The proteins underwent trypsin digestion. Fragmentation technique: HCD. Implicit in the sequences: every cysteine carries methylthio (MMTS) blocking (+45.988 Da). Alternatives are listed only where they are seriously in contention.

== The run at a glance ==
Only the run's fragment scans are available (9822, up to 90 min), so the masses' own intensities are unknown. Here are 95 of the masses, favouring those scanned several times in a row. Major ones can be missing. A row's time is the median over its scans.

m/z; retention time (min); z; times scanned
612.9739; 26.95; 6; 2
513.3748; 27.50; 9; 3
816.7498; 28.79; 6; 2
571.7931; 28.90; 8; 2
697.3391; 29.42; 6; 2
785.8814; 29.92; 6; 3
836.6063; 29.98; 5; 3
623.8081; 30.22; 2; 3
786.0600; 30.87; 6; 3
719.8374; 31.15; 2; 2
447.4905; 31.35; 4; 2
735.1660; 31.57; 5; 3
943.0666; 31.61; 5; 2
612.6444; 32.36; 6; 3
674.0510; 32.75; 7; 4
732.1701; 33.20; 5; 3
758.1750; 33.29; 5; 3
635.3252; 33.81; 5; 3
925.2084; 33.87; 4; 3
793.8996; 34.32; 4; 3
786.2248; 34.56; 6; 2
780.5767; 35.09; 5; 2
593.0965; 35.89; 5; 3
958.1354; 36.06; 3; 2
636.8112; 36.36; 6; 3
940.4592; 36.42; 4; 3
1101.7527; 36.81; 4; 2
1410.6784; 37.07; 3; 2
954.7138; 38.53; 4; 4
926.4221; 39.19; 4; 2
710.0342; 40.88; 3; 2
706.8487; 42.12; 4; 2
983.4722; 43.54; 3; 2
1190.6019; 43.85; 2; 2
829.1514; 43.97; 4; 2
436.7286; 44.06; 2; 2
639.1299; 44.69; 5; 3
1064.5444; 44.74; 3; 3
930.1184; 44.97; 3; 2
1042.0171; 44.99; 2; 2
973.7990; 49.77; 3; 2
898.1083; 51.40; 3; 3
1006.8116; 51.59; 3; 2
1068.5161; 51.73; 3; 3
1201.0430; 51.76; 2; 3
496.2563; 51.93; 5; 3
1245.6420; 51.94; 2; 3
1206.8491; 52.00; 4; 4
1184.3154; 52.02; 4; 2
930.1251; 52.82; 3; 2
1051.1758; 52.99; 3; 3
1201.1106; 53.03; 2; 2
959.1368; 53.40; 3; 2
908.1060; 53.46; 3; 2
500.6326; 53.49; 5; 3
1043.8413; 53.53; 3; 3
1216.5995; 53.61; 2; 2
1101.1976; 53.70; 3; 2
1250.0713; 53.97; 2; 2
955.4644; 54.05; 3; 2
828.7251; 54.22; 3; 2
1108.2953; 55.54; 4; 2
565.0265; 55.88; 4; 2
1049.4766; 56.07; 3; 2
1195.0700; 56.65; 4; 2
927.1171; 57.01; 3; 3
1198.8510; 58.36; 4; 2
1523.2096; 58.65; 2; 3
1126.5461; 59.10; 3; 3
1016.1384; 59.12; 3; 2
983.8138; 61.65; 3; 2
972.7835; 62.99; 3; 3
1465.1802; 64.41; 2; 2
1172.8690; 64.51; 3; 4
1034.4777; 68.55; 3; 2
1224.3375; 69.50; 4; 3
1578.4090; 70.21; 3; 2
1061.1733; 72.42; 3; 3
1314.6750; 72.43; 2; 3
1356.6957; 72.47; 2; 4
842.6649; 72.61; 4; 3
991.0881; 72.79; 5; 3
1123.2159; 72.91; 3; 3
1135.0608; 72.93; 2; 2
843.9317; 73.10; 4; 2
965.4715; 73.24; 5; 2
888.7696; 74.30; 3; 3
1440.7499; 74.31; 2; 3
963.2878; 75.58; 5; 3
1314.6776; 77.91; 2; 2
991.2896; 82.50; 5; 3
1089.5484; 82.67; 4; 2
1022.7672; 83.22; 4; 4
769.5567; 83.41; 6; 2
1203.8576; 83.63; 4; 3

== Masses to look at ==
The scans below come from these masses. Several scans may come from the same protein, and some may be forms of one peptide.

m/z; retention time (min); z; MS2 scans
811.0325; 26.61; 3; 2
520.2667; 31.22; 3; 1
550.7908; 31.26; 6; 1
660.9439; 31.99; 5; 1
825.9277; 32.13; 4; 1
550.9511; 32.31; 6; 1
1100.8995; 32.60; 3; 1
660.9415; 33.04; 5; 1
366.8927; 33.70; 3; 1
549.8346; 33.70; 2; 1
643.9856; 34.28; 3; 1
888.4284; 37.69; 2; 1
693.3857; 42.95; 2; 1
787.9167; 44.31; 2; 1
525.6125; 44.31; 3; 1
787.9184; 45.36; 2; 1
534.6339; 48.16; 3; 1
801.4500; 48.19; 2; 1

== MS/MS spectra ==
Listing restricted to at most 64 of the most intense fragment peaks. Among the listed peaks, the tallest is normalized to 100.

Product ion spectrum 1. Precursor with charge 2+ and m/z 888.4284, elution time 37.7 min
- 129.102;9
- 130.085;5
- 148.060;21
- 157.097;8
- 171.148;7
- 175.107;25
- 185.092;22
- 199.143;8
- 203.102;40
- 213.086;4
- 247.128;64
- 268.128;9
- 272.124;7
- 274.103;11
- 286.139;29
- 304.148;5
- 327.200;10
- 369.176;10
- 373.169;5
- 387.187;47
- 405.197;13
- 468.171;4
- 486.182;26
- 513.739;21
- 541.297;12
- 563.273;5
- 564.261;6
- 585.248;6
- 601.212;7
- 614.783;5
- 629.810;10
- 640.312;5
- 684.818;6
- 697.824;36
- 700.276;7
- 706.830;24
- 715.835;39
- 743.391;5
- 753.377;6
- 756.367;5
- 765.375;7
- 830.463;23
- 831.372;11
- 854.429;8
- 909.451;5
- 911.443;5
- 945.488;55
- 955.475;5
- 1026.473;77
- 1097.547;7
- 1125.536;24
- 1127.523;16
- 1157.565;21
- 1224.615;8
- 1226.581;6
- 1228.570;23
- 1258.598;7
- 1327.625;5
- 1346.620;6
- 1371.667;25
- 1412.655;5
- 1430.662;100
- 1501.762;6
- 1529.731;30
Possible sequences:
* TTTTPTKVDPDTGDVVE [0.99]
Annotated peaks:
  148.06 y1+
  171.15 int(VV-CO)
  175.11 a2+
  185.09 b2-H2O+
  199.14 int(VV)
  203.10 b2+
  213.09 int(DP)
  247.13 y2+
  272.12 int(GDV)
  274.10 int(DTG)
  286.14 b3-H2O+
  304.15 b3+
  327.20 int(PTK)
  373.17 int(TGDV)
  387.19 b4-H2O+
  405.20 b4+
  486.18 int(PDTGD)
  541.30 int(PTKVD)
  585.25 int(PDTGDV)
  629.81 b12++
  706.83 b14-H2O++
  715.84 b14++
  756.37 b15-H2O++
  765.38 b15++
  830.46 b8+
  831.37 y8+
  945.49 b9+
  1157.57 b11+
  1371.67 y13+
  1412.66 b14-H2O+
  1430.66 b14+
  1529.73 b15+

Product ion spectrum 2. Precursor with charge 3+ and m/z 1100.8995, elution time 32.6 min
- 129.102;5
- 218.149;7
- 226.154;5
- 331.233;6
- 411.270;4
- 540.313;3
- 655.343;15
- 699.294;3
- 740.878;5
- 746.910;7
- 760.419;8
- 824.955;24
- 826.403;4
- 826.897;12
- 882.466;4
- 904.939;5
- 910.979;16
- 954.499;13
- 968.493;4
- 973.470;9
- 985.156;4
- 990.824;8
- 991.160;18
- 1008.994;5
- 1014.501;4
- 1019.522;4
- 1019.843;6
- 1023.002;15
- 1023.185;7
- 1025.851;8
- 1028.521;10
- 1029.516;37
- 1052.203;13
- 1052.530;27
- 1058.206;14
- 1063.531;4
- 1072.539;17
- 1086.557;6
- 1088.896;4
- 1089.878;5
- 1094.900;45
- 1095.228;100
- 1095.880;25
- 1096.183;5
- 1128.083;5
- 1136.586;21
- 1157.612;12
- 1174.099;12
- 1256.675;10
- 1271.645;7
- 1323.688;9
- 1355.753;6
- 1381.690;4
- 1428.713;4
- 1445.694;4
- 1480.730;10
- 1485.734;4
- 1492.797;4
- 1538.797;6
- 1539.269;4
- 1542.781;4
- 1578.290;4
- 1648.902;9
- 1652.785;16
Possible sequences:
* KPGKEDGNKPGKEDGN[+0.9840]GVHVVKPGDTVNDIAK [0.99]
Annotated peaks:
  129.10 y1-H2O+
  218.15 y2+
  226.15 b2+
  331.23 y3+
  411.27 b4+
  540.31 b5+
  655.34 b6+
  740.88 b14++
  746.91 y14++
  760.42 y7+
  824.96 y16++
  826.40 b8+
  826.90 b16++
  882.47 y17++
  904.94 b18++
  910.98 y18++
  954.50 b9+
  968.49 y19++
  973.47 b19++
  1014.50 b20-NH3++
  1023.00 b20++
  1025.85 y30+++
  1029.52 y10+
  1063.53 b21-H2O++
  1072.54 b21++
  1094.90 prec-H2O+++
  1095.23 prec-NH3+++
  1128.08 b22-NH3++
  1136.59 b22++
  1157.61 y11+
  1174.10 y23++
  1256.68 y12+
  1323.69 y26++
  1355.75 y13+
  1445.69 y28++
  1480.73 b14+
  1485.73 b29++
  1492.80 y14+
  1578.29 y31-NH3++
  1648.90 y16+
  1652.79 b16+

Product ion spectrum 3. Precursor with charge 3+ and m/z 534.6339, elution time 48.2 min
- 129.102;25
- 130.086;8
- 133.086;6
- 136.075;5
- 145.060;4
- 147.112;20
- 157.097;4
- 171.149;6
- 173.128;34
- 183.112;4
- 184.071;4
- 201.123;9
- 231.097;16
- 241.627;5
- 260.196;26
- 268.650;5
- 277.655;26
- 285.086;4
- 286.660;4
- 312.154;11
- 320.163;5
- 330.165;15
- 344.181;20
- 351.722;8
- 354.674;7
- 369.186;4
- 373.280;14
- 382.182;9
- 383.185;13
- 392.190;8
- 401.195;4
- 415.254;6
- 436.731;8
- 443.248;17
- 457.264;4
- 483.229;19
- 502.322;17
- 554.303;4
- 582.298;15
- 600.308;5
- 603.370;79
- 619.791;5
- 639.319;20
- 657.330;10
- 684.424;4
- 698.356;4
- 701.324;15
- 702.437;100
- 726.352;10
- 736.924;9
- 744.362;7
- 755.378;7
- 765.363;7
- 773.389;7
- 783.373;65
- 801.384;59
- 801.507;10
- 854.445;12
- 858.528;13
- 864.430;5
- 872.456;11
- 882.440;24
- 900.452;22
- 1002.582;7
Possible sequences:
* EGGRTVGSGVVTEIIK [0.99]
Annotated peaks:
  129.10 y1-H2O+
  130.09 y1-NH3+
  145.06 int(GS)
  147.11 y1+
  157.10 int(VG)
  173.13 int(TV-CO)
  183.11 int(TV-H2O)
  201.12 int(TV)
  231.10 int(TE)
  260.20 y2+
  312.15 int(VTE-H2O)
  320.16 b7-H2O++
  330.17 int(VTE)
  344.18 int(TEI)
  351.72 y6++
  373.28 y3+
  382.18 b4-H2O+
  392.19 b9-H2O++
  401.20 b9++
  443.25 int(VTEI)
  457.26 int(TEII)
  483.23 b5-H2O+
  502.32 y4+
  582.30 b6-H2O+
  600.31 b6+
  603.37 y5+
  639.32 b7-H2O+
  657.33 b7+
  684.42 y6-H2O+
  702.44 y6+
  726.35 b8-H2O+
  736.92 y15++
  744.36 b8+
  773.39 a9+
  783.37 b9-H2O+
  801.38 b9+
  801.51 y7+
  858.53 y8+
  872.46 a10+
  882.44 b10-H2O+
  900.45 b10+
  1002.58 y10+

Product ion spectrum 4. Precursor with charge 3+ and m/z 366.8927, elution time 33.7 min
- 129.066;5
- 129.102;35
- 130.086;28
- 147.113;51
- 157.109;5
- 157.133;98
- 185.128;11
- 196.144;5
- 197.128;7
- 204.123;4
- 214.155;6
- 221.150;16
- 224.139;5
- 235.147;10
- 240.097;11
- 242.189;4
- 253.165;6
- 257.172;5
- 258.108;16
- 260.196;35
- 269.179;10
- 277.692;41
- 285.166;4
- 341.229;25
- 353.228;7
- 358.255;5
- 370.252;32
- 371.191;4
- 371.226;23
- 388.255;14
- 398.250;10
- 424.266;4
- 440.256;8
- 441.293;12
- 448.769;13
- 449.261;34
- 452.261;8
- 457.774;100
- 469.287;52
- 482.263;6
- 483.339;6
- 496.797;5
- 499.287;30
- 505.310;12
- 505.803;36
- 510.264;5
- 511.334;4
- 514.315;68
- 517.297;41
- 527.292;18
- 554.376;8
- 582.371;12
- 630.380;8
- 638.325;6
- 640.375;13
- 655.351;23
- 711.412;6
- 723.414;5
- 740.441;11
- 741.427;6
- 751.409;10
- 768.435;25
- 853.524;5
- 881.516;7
Possible sequences:
* AIRQIEQLK [0.99]
Annotated peaks:
  129.10 y1-H2O+
  130.09 y1-NH3+
  147.11 y1+
  157.13 a2+
  185.13 b2+
  235.15 b4++
  240.10 int(EQ-H2O)
  257.17 int(RQ-CO)
  258.11 int(EQ)
  260.20 y2+
  285.17 int(RQ)
  341.23 b3+
  371.19 int(QIE)
  371.23 y3-NH3+
  388.26 y3+
  398.25 int(IRQ)
  441.29 a4+
  448.77 y7-H2O++
  449.26 y7-NH3++
  452.26 b4-NH3+
  457.77 y7++
  469.29 b4+
  499.29 y4-H2O+
  505.31 y8-H2O++
  505.80 y8-NH3++
  511.33 int(IRQI)
  514.32 y8++
  517.30 y4+
  527.29 int(RQIE)
  554.38 a5+
  582.37 b5+
  630.38 y5+
  711.41 b6+

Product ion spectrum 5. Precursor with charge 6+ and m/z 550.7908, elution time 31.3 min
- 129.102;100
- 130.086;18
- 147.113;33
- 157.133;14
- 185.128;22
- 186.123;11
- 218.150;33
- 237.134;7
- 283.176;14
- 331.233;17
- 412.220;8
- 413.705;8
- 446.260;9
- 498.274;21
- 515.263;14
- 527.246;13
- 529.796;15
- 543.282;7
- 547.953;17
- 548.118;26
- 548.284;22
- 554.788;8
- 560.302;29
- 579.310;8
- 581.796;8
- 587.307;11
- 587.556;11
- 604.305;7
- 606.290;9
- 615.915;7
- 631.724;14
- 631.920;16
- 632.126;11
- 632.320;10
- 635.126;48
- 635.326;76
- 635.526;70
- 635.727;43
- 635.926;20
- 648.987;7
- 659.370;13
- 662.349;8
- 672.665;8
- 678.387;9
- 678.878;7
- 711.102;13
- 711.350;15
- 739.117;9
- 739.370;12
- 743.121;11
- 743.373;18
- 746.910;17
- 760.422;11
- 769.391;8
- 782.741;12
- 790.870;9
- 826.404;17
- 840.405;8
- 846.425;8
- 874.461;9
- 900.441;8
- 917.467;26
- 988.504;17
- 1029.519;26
Compared with scan 2, this peptide measures about 0.98 Da lighter. Shared peaks include that scan's b8+, y2+, y3+, y7+, y10+ and y14++.
Possible sequences:
* KPGKEDGNKPGKEDGNGVHVVKPGDTVNDIAK [0.99]
Annotated peaks:
  129.10 y1-H2O+
  130.09 y1-NH3+
  147.11 y1+
  218.15 y2+
  283.18 b3+
  331.23 y3+
  412.22 int(PGKE)
  413.71 b8++
  446.26 y4+
  498.27 y14+++
  515.26 y10++
  527.25 int(PGKED)
  543.28 y5-NH3+
  547.95 prec-NH3^6
  548.12 prec-NH3^6 isotope
  548.28 prec-NH3^6 2nd isotope
  554.79 b11++
  560.30 y5+
  579.31 y11++
  648.99 b19+++
  659.37 y6+
  746.91 y14++
  760.42 y7+
  782.74 y23+++
  826.40 b8+
  1029.52 y10+

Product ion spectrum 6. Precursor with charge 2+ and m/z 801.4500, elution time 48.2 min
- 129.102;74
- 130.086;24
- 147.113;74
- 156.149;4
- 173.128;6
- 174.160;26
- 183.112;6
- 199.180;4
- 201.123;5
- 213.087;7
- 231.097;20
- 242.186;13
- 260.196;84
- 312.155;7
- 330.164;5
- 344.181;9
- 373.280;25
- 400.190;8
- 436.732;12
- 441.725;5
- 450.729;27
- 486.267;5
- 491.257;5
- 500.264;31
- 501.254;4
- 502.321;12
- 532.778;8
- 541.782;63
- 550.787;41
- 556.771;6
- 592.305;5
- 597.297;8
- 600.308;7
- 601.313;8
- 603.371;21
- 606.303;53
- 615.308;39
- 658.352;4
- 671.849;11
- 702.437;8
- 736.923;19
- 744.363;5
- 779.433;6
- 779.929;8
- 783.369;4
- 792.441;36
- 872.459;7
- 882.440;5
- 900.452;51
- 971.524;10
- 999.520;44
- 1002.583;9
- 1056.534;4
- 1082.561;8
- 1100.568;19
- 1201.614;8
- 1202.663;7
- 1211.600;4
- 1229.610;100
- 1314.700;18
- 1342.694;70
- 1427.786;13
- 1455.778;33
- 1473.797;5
The same neutral mass as scan 3, at another charge and at about the same time. The peaks in common include that scan's y1+, y2+, y3+, y4+, y5+, y6+, y10+ and y15++.
Possible sequences:
* EGGRTVGSGVVTEIIK [0.99]
Annotated peaks:
  129.10 y1-H2O+
  130.09 y1-NH3+
  147.11 y1+
  173.13 int(TV-CO)
  183.11 int(TV-H2O)
  201.12 int(TV)
  213.09 int(TE-H2O)
  231.10 int(TE)
  242.19 y2-H2O+
  260.20 y2+
  312.16 int(VTE-H2O)
  330.16 int(VTE)
  344.18 int(TEI)
  373.28 y3+
  400.19 b4+
  441.73 b10-H2O++
  450.73 b10++
  491.26 b11-H2O++
  500.26 b11++
  502.32 y4+
  541.78 b12-H2O++
  550.79 b12++
  600.31 b6+
  603.37 y5+
  606.30 b13-H2O++
  615.31 b13++
  671.85 b14++
  702.44 y6+
  736.92 y15++
  744.36 b8+
  783.37 b9-H2O+
  792.44 prec-H2O++
  872.46 a10+
  882.44 b10-H2O+
  900.45 b10+
  971.52 a11+
  999.52 b11+
  1002.58 y10+
  1082.56 b12-H2O+
  1100.57 b12+
  1201.61 a13+
  1211.60 b13-H2O+
  1229.61 b13+
  1314.70 a14+
  1342.69 b14+
  1427.79 a15+
  1455.78 b15+

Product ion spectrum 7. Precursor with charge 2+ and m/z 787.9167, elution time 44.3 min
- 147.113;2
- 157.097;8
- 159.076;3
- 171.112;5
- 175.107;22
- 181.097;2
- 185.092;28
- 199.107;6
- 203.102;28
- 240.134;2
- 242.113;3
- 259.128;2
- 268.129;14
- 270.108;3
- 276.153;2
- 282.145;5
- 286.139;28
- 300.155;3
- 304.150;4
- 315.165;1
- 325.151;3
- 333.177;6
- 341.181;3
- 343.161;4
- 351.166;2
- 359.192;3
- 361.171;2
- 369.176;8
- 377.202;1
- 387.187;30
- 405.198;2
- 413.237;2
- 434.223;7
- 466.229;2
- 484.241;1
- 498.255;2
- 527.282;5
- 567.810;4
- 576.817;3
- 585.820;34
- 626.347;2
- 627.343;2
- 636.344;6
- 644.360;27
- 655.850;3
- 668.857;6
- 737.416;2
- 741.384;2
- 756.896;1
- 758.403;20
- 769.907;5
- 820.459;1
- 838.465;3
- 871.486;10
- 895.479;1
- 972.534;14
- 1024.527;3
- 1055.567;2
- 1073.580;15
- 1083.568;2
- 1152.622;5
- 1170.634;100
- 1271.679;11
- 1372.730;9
Possible sequences:
* TTTTPTTINPLTGEK [0.99]
Annotated peaks:
  147.11 y1+
  159.08 int(TG)
  171.11 int(TP-CO)
  175.11 a2+
  181.10 int(TP-H2O)
  185.09 b2-H2O+
  199.11 int(TP)
  203.10 b2+
  259.13 y2-NH3+
  276.15 y2+
  282.15 int(TTP-H2O)
  286.14 b3-H2O+
  300.16 int(TTP)
  304.15 b3+
  315.17 y3-H2O+
  333.18 y3+
  377.20 a4+
  387.19 b4-H2O+
  405.20 b4+
  413.24 int(PTTI)
  434.22 y4+
  484.24 b5-H2O+
  498.26 int(PLTGE)
  527.28 int(PTTIN)
  576.82 y11-H2O++
  585.82 y11++
  626.35 y6-H2O+
  636.34 y12++
  644.36 y6+
  758.40 y7+
  871.49 y8+
  972.53 y9+
  1055.57 y10-H2O+
  1073.58 y10+
  1152.62 y11-H2O+
  1170.63 y11+
  1271.68 y12+
  1372.73 y13+

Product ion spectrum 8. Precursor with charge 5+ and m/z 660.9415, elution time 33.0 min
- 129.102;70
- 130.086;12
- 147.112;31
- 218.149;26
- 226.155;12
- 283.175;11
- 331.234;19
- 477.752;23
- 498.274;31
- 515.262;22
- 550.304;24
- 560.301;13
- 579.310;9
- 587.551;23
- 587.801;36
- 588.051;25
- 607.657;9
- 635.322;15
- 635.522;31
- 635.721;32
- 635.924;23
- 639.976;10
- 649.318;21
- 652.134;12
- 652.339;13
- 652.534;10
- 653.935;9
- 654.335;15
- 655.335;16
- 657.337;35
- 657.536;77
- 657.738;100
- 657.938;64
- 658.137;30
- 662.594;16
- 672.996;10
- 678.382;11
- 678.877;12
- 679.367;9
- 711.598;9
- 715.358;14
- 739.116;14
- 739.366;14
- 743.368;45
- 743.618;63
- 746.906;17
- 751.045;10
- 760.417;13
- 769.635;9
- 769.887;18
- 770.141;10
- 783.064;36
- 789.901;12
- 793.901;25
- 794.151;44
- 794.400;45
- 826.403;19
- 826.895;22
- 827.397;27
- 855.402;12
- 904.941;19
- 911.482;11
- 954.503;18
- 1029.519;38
Same neutral mass as scan 2, at another charge and at about the same time. Shared peaks include that scan's b9+, b16++, b18++, y2+, y3+, y7+, y10+ and y14++.
Possible sequences:
* KPGKEDGNKPGKEDGN[+0.9840]GVHVVKPGDTVNDIAK [0.80]
Annotated peaks:
  129.10 y1-H2O+
  130.09 y1-NH3+
  147.11 y1+
  218.15 y2+
  226.16 b2+
  283.18 b3+
  331.23 y3+
  477.75 b9++
  498.27 y14+++
  515.26 y10++
  550.30 y16+++
  560.30 y5+
  579.31 y11++
  607.66 y18+++
  635.32 y31^5
  635.52 y31^5 isotope
  635.72 y31^5 2nd isotope
  635.92 y31^5 3rd isotope
  649.32 b19+++
  655.34 b6+
  657.34 prec-H2O^5
  657.54 prec-NH3^5
  657.74 prec-NH3^5 isotope
  657.94 prec-NH3^5 2nd isotope
  658.14 prec-NH3^5 3rd isotope
  678.38 y13++
  715.36 b21+++
  746.91 y14++
  760.42 y7+
  783.06 y23+++
  826.40 b8+
  826.90 b16++
  827.40 b16++ isotope
  855.40 b17++
  904.94 b18++
  954.50 b9+
  1029.52 y10+

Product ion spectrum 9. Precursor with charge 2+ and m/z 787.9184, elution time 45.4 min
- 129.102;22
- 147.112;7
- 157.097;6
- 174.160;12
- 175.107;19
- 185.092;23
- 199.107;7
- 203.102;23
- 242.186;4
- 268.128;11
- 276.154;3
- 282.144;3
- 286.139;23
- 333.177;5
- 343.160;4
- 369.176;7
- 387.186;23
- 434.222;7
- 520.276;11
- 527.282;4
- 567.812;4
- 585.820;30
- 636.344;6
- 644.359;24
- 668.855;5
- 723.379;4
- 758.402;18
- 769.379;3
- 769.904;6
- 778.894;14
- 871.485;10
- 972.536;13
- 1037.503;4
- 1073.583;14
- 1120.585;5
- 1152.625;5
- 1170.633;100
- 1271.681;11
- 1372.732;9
Same precursor as scan 7. Shared peaks include that scan's y8+, y9+, y10+, y11+, y11++, y12+, y12++ and y13+.
Possible sequences:
* TTTTPTTINPLTGEK [0.99]
Annotated peaks:
  129.10 y1-H2O+
  147.11 y1+
  175.11 a2+
  185.09 b2-H2O+
  199.11 int(TP)
  203.10 b2+
  276.15 y2+
  286.14 b3-H2O+
  333.18 y3+
  387.19 b4-H2O+
  434.22 y4+
  527.28 int(PTTIN)
  585.82 y11++
  636.34 y12++
  644.36 y6+
  758.40 y7+
  871.49 y8+
  972.54 y9+
  1073.58 y10+
  1152.63 y11-H2O+
  1170.63 y11+
  1271.68 y12+
  1372.73 y13+

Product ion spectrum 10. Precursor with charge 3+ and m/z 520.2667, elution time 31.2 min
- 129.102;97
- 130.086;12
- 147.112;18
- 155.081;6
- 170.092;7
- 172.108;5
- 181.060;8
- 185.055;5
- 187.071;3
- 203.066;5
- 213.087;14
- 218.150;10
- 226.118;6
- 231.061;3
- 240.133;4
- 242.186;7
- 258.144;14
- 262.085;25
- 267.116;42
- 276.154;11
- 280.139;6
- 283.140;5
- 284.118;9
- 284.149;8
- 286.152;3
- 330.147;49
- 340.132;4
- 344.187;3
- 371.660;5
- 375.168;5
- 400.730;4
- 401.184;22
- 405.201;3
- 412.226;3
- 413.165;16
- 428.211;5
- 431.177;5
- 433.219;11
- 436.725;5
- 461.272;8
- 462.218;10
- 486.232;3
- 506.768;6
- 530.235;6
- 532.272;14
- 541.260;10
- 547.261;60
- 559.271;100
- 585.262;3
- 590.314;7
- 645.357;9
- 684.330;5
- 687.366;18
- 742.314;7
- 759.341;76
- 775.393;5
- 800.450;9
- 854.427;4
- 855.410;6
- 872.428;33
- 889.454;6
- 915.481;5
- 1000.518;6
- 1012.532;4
Possible sequences:
* REFNPDLKPGEEK [0.99]
Annotated peaks:
  129.10 y1-H2O+
  130.09 y1-NH3+
  147.11 y1+
  155.08 int(PG)
  187.07 int(GE)
  213.09 int(PD)
  242.19 int(LK)
  258.14 y2-H2O+
  276.15 y2+
  280.14 y5++
  286.15 b2+
  344.19 y6++
  371.66 b6-NH3++
  400.73 y7++
  405.20 y3+
  413.17 int(PGEE)
  433.22 b3+
  462.22 y4+
  506.77 y9++
  530.24 b4-NH3+
  541.26 y5-H2O+
  547.26 b4+
  559.27 y5+
  687.37 y6+
  742.31 b6-NH3+
  759.34 b6+
  800.45 y7+
  872.43 b7+
  915.48 y8+
  1000.52 b8+
  1012.53 y9+

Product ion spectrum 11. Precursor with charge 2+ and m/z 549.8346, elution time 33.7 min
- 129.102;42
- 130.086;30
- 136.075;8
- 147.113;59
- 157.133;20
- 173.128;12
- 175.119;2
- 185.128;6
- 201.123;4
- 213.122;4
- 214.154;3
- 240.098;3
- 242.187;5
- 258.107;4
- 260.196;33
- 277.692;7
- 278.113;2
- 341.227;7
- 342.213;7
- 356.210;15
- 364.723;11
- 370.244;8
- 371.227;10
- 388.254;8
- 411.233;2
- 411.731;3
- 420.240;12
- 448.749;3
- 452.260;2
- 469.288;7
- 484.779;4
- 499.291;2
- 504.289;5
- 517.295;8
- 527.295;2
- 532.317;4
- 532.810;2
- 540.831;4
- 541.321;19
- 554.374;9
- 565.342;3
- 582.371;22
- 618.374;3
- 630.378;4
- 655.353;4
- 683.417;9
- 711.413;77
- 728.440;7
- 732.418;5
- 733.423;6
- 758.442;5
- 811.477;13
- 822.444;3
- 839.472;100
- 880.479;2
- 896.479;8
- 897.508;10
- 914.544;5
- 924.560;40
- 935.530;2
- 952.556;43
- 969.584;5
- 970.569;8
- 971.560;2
The same neutral mass as scan 4, at another charge and at about the same time. Recurring here: that scan's b4+, b5+, b6+, y1+, y2+, y3+, y4+ and y5+.
Possible sequences:
* AIRQIEQLK [0.99]
Annotated peaks:
  129.10 y1-H2O+
  130.09 y1-NH3+
  147.11 y1+
  157.13 a2+
  185.13 b2+
  240.10 int(EQ-H2O)
  242.19 y2-H2O+
  258.11 int(EQ)
  260.20 y2+
  341.23 b3+
  356.21 b6++
  370.24 y3-H2O+
  371.23 y3-NH3+
  388.25 y3+
  411.23 b7-H2O++
  411.73 b7-NH3++
  420.24 b7++
  452.26 b4-NH3+
  469.29 b4+
  499.29 y4-H2O+
  517.30 y4+
  527.30 int(RQIE)
  540.83 prec-H2O++
  541.32 prec-NH3++
  554.37 a5+
  565.34 b5-NH3+
  582.37 b5+
  630.38 y5+
  683.42 a6+
  711.41 b6+
  758.44 y6+
  811.48 a7+
  822.44 b7-NH3+
  839.47 b7+
  897.51 y7-NH3+
  914.54 y7+
  924.56 a8+
  935.53 b8-NH3+
  952.56 b8+

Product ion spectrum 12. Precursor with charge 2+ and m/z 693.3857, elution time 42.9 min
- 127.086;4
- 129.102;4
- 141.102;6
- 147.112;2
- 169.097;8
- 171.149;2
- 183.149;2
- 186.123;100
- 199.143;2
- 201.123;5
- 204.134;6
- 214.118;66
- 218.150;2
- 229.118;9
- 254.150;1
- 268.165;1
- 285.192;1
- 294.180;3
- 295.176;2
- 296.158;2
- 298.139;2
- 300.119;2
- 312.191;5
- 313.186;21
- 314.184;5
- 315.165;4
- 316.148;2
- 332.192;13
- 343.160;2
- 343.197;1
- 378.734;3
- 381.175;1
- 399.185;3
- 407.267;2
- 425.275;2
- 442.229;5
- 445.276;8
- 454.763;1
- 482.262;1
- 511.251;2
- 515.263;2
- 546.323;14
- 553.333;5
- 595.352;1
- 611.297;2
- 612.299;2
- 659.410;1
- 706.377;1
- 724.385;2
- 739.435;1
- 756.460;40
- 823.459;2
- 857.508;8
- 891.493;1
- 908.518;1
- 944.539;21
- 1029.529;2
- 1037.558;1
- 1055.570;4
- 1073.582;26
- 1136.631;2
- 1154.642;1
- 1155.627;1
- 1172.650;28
Possible sequences:
* NVVESTPITIQGK [0.99]
Annotated peaks:
  129.10 y1-H2O+
  147.11 y1+
  171.15 int(VV-CO)
  186.12 a2+
  199.14 int(VV)
  201.12 int(VE-CO)
  204.13 y2+
  214.12 b2+
  229.12 int(VE)
  285.19 a3+
  294.18 int(TPI-H2O)
  295.18 b3-H2O+
  296.16 b3-NH3+
  298.14 int(VES-H2O)
  312.19 int(TPI)
  313.19 b3+
  314.18 y3-H2O+
  315.17 y3-NH3+
  316.15 int(VES)
  332.19 y3+
  343.20 int(TIQ)
  378.73 y7++
  425.28 int(PITI)
  442.23 b4+
  445.28 y4+
  511.25 b5-H2O+
  546.32 y5+
  553.33 int(PITIQ)
  612.30 b6-H2O+
  659.41 y6+
  739.44 y7-NH3+
  756.46 y7+
  857.51 y8+
  944.54 y9+
  1037.56 b10-NH3+
  1055.57 y10-H2O+
  1073.58 y10+
  1154.64 y11-H2O+
  1155.63 y11-NH3+
  1172.65 y11+

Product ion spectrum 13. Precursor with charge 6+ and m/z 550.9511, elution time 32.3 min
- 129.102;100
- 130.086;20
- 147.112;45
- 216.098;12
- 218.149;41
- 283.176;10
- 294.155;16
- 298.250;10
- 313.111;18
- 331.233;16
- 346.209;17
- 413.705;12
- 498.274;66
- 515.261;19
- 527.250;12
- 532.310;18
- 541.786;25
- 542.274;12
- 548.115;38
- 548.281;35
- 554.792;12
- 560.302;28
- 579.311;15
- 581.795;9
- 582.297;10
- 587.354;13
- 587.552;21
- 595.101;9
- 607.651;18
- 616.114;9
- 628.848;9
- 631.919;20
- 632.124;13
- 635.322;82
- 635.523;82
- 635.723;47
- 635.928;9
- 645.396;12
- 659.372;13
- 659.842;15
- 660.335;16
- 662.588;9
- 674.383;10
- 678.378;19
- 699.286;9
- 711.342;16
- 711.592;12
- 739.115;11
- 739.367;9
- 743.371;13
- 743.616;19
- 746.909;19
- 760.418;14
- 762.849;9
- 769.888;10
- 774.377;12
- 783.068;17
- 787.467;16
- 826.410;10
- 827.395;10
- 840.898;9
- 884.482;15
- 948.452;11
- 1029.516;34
The same neutral mass as scan 2, at another charge and at about the same time. The peaks in common include that scan's b8+, y2+, y3+, y7+, y10+ and y14++.
Possible sequences:
* KPGKEDGNKPGKEDGN[+0.9840]GVHVVKPGDTVNDIAK [0.80]
Annotated peaks:
  129.10 y1-H2O+
  130.09 y1-NH3+
  147.11 y1+
  218.15 y2+
  283.18 b3+
  294.16 int(GVH)
  331.23 y3+
  413.71 b8++
  498.27 y14+++
  515.26 y10++
  548.12 prec-NH3^6
  548.28 prec-NH3^6 isotope
  554.79 b11++
  560.30 y5+
  579.31 y11++
  607.65 y18+++
  628.85 y12++
  659.37 y6+
  678.38 y13++
  746.91 y14++
  760.42 y7+
  783.07 y23+++
  826.41 b8+
  1029.52 y10+

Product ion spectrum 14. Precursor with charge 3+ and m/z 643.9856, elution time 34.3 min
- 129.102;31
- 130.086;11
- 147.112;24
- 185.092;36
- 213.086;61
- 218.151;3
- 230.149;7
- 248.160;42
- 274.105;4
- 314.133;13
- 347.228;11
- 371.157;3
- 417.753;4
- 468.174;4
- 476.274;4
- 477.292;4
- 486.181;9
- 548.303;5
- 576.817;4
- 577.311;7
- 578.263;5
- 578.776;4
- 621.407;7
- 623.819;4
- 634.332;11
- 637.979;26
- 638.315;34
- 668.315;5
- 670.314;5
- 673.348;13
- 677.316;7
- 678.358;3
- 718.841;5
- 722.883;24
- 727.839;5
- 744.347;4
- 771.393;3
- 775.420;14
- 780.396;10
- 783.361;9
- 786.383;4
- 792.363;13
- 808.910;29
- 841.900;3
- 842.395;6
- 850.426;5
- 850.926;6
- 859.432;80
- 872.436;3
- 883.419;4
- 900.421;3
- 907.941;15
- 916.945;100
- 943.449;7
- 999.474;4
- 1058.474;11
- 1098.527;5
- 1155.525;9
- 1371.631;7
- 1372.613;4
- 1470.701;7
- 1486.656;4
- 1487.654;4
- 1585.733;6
Possible sequences:
* PDTGDVVERGEPTTEVTK [0.99]
Annotated peaks:
  129.10 y1-H2O+
  130.09 y1-NH3+
  147.11 y1+
  185.09 a2+
  213.09 b2+
  230.15 y2-H2O+
  248.16 y2+
  274.11 int(DTG)
  314.13 b3+
  347.23 y3+
  371.16 b4+
  468.17 b5-H2O+
  476.27 y4+
  486.18 b5+
  578.26 b11++
  623.82 y11++
  637.98 prec-H2O+++
  638.32 prec-H2O+++ isotope
  668.32 b13-H2O++
  673.35 y12++
  677.32 b13++
  678.36 y6+
  718.84 b14-H2O++
  722.88 y13++
  727.84 b14++
  771.39 y14-H2O++
  775.42 y7+
  780.40 y14++
  783.36 b15-H2O++
  792.36 b15++
  808.91 y15++
  841.90 b16++
  842.40 b16++ isotope
  850.43 y16-H2O++
  850.93 y16-NH3++
  859.43 y16++
  883.42 b17-H2O++
  907.94 y17-H2O++
  916.95 y17++
  1155.53 b11+

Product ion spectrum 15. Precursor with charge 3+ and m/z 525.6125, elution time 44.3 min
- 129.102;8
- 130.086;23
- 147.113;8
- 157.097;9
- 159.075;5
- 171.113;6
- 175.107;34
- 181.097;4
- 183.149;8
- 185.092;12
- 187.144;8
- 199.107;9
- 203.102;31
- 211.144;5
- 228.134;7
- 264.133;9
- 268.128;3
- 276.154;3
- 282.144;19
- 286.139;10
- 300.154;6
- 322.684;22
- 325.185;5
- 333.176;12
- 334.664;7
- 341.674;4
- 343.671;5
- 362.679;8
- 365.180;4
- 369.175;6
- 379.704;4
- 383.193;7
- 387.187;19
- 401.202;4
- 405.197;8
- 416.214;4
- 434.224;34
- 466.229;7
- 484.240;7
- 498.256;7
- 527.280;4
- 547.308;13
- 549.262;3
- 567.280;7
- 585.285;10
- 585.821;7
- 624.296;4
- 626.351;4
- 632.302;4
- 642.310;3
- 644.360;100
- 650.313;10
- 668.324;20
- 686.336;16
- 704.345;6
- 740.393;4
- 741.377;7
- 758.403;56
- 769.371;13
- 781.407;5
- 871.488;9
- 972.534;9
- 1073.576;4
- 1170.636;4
The same neutral mass as scan 7, at another charge and at about the same time. The peaks in common include scan 7's y4+, y6+, y7+, y8+, y9+, y10+, y11+ and y11++.
Possible sequences:
* TTTTPTTINPLTGEK [0.99]
Annotated peaks:
  129.10 y1-H2O+
  130.09 y1-NH3+
  147.11 y1+
  159.08 int(TG)
  171.11 int(TP-CO)
  175.11 a2+
  181.10 int(TP-H2O)
  183.15 int(PL-CO)
  185.09 b2-H2O+
  199.11 int(TP)
  203.10 b2+
  211.14 int(PL)
  228.13 int(IN)
  276.15 y2+
  282.14 int(TTP-H2O)
  286.14 b3-H2O+
  300.15 int(TTP)
  322.68 y6++
  325.19 int(INP)
  333.18 y3+
  379.70 y7++
  387.19 b4-H2O+
  401.20 int(TTTP)
  405.20 b4+
  416.21 y4-H2O+
  434.22 y4+
  484.24 b5-H2O+
  498.26 int(PLTGE)
  527.28 int(PTTIN)
  547.31 y5+
  585.29 b6-H2O+
  585.82 y11++
  626.35 y6-H2O+
  644.36 y6+
  686.34 b7-H2O+
  704.35 b7+
  740.39 y7-H2O+
  741.38 y7-NH3+
  758.40 y7+
  871.49 y8+
  972.53 y9+
  1073.58 y10+
  1170.64 y11+

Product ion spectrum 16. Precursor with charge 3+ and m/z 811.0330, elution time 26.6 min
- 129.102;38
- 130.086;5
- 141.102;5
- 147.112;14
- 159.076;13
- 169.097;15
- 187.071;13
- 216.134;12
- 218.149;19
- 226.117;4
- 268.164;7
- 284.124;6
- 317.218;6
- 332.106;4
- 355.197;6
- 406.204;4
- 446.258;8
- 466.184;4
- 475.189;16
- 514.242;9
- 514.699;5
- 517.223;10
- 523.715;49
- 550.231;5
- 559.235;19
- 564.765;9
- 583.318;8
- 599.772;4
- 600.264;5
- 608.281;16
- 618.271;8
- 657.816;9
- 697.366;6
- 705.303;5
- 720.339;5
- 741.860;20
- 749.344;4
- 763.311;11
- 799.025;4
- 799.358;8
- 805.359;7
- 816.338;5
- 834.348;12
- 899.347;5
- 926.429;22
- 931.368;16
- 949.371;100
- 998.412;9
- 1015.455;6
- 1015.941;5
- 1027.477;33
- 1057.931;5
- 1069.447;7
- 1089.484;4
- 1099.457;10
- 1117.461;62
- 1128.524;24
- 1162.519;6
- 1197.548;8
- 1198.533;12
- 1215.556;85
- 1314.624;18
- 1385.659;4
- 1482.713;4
Possible sequences:
* DASKDTSEDPAVSTTDNNHEVAK [0.99]
Annotated peaks:
  129.10 y1-H2O+
  130.09 y1-NH3+
  141.10 int(PA-CO)
  147.11 y1+
  159.08 a2+
  169.10 int(PA)
  187.07 b2+
  216.13 int(SK)
  218.15 y2+
  268.16 int(PAV)
  284.12 int(DPA)
  317.22 y3+
  332.11 int(SED)
  355.20 int(PAVS)
  406.20 y7++
  446.26 y4+
  466.18 b9-H2O++
  475.19 b9++
  514.24 y9++
  517.22 b5+
  523.72 b10++
  550.23 b11-H2O++
  559.24 b11++
  564.77 y10++
  583.32 y5+
  600.26 b6-H2O+
  608.28 y11++
  618.27 b6+
  657.82 y12++
  697.37 y6+
  705.30 b7+
  741.86 y14++
  805.36 prec-NH3+++
  816.34 b8-H2O+
  834.35 b8+
  926.43 y8+
  931.37 b9-H2O+
  949.37 b9+
  1015.46 y19++
  1027.48 y9+
  1057.93 b20++
  1099.46 b11-H2O+
  1117.46 b11+
  1128.52 y10+
  1197.55 y11-H2O+
  1215.56 y11+
  1314.62 y12+
  1385.66 y13+
  1482.71 y14+

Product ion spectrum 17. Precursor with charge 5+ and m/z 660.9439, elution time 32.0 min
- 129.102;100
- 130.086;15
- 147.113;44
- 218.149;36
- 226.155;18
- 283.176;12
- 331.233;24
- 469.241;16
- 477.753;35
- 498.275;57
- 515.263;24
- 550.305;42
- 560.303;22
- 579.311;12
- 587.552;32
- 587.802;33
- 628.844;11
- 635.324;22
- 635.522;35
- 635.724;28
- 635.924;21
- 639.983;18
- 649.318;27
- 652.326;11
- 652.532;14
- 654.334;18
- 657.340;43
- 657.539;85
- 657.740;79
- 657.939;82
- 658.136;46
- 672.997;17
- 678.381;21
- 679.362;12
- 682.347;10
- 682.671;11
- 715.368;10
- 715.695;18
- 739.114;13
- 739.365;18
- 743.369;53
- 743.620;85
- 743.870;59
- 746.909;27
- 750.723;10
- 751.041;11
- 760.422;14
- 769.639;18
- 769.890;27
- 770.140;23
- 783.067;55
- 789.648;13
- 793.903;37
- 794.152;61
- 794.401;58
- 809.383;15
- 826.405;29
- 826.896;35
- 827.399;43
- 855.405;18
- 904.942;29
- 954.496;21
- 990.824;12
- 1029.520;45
Same neutral mass as scan 2, in a different charge state. Shared peaks include that scan's b9+, b16++, b18++, y2+, y3+, y7+, y10+ and y14++.
Possible sequences:
* KPGKEDGNKPGKEDGN[+0.9840]GVHVVKPGDTVNDIAK [0.85]
Annotated peaks:
  129.10 y1-H2O+
  130.09 y1-NH3+
  147.11 y1+
  218.15 y2+
  226.16 b2+
  283.18 b3+
  331.23 y3+
  469.24 b9-NH3++
  477.75 b9++
  498.28 y14+++
  515.26 y10++
  550.31 y16+++
  560.30 y5+
  579.31 y11++
  628.84 y12++
  635.32 y31^5
  635.52 y31^5 isotope
  635.72 y31^5 2nd isotope
  635.92 y31^5 3rd isotope
  649.32 b19+++
  657.34 prec-H2O^5
  657.54 prec-NH3^5
  657.74 prec-NH3^5 isotope
  657.94 prec-NH3^5 2nd isotope
  658.14 prec-NH3^5 3rd isotope
  678.38 y13++
  715.37 b21+++
  746.91 y14++
  750.72 y22+++
  760.42 y7+
  783.07 y23+++
  809.38 b8-NH3+
  826.41 b8+
  826.90 b16++
  827.40 b16++ isotope
  855.41 b17++
  904.94 b18++
  954.50 b9+
  990.82 b29+++
  1029.52 y10+

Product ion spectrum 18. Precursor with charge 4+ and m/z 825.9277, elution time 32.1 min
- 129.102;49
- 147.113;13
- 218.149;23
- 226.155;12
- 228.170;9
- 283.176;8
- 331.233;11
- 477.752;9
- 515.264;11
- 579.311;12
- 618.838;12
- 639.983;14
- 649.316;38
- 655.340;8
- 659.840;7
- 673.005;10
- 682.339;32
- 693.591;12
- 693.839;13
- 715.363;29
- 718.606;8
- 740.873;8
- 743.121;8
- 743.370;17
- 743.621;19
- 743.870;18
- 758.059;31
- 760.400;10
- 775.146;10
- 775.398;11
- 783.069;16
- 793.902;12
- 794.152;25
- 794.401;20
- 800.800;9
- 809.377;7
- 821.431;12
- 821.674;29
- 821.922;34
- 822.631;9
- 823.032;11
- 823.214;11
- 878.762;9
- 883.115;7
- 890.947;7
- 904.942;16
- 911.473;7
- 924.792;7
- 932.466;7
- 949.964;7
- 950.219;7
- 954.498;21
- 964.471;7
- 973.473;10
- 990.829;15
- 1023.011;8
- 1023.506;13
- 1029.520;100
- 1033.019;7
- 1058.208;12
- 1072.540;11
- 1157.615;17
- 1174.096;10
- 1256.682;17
Same neutral mass as scan 17, in a different charge state and at about the same time. Recurring here: scan 17's b29+++, y1+, y2+, y3+, y10+, y10++, y11++ and y23+++.
Possible sequences:
* KPGKEDGNKPGKEDGN[+0.9840]GVHVVKPGDTVNDIAK [0.90]
Annotated peaks:
  129.10 y1-H2O+
  147.11 y1+
  218.15 y2+
  226.16 b2+
  228.17 int(VK)
  283.18 b3+
  331.23 y3+
  477.75 b9++
  515.26 y10++
  579.31 y11++
  618.84 b12++
  649.32 b19+++
  655.34 b6+
  682.34 b20+++
  715.36 b21+++
  740.87 b14++
  758.06 b22+++
  783.07 y23+++
  793.90 y31++++
  794.15 y31++++ isotope
  794.40 y31++++ 2nd isotope
  809.38 b8-NH3+
  821.67 prec-NH3++++
  821.92 prec-NH3++++ isotope
  904.94 b18++
  932.47 y9+
  954.50 b9+
  964.47 b19-H2O++
  973.47 b19++
  990.83 b29+++
  1023.01 b20++
  1023.51 b20++ isotope
  1029.52 y10+
  1033.02 y20++
  1058.21 y31+++
  1072.54 b21++
  1157.62 y11+
  1174.10 y23++
  1256.68 y12+

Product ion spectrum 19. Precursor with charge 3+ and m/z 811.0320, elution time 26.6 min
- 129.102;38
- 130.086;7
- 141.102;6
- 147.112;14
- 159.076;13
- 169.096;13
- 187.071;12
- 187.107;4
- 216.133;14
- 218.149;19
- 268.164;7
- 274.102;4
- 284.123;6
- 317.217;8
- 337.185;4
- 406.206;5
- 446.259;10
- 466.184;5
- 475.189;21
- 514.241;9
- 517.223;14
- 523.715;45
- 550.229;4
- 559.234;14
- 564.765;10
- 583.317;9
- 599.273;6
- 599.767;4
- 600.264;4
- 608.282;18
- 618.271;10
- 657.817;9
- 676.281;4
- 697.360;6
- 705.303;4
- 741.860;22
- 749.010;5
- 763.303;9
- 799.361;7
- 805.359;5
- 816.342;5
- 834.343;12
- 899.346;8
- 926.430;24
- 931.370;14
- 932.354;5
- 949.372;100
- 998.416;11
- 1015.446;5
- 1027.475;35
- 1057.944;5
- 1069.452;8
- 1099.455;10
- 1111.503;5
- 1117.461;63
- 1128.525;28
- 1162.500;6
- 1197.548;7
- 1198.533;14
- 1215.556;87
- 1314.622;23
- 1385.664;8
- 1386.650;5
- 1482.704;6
Same precursor as scan 16 and at about the same time. Recurring here: that scan's y11+, y11++, y12+, y12++, y13+, y14+, y14++ and y19++.
Possible sequences:
* DASKDTSEDPAVSTTDNNHEVAK [0.99]
Annotated peaks:
  129.10 y1-H2O+
  130.09 y1-NH3+
  141.10 int(PA-CO)
  147.11 y1+
  159.08 a2+
  169.10 int(PA)
  187.07 b2+
  187.11 int(VS)
  216.13 int(SK)
  218.15 y2+
  268.16 int(PAV)
  274.10 b3+
  284.12 int(DPA)
  317.22 y3+
  406.21 y7++
  446.26 y4+
  466.18 b9-H2O++
  475.19 b9++
  514.24 y9++
  517.22 b5+
  523.72 b10++
  550.23 b11-H2O++
  559.23 b11++
  564.77 y10++
  583.32 y5+
  599.27 y11-H2O++
  599.77 b12-H2O++
  600.26 b6-H2O+
  608.28 y11++
  618.27 b6+
  657.82 y12++
  697.36 y6+
  705.30 b7+
  741.86 y14++
  749.01 y21+++
  805.36 prec-NH3+++
  834.34 b8+
  926.43 y8+
  949.37 b9+
  1015.45 y19++
  1027.48 y9+
  1057.94 b20++
  1099.46 b11-H2O+
  1111.50 y10-NH3+
  1117.46 b11+
  1128.53 y10+
  1197.55 y11-H2O+
  1215.56 y11+
  1314.62 y12+
  1385.66 y13+
  1482.70 y14+

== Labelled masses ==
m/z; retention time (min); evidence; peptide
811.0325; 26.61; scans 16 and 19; DASKDTSEDPAVSTTDNNHEVAK
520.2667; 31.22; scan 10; REFNPDLKPGEEK
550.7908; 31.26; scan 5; KPGKEDGNKPGKEDGNGVHVVKPGDTVNDIAK
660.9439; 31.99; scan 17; KPGKEDGNKPGKEDGN[+0.9840]GVHVVKPGDTVNDIAK
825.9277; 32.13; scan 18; KPGKEDGNKPGKEDGN[+0.9840]GVHVVKPGDTVNDIAK
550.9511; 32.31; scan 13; KPGKEDGNKPGKEDGN[+0.9840]GVHVVKPGDTVNDIAK (uncertain)
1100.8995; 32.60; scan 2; KPGKEDGNKPGKEDGN[+0.9840]GVHVVKPGDTVNDIAK
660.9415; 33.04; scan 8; KPGKEDGNKPGKEDGN[+0.9840]GVHVVKPGDTVNDIAK (uncertain)
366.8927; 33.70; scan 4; AIRQIEQLK
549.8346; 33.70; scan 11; AIRQIEQLK
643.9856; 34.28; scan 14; PDTGDVVERGEPTTEVTK
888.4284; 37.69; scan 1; TTTTPTKVDPDTGDVVE
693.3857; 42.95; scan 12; NVVESTPITIQGK
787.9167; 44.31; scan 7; TTTTPTTINPLTGEK
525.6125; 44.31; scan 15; TTTTPTTINPLTGEK
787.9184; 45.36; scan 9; TTTTPTTINPLTGEK
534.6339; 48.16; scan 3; EGGRTVGSGVVTEIIK
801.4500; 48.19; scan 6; EGGRTVGSGVVTEIIK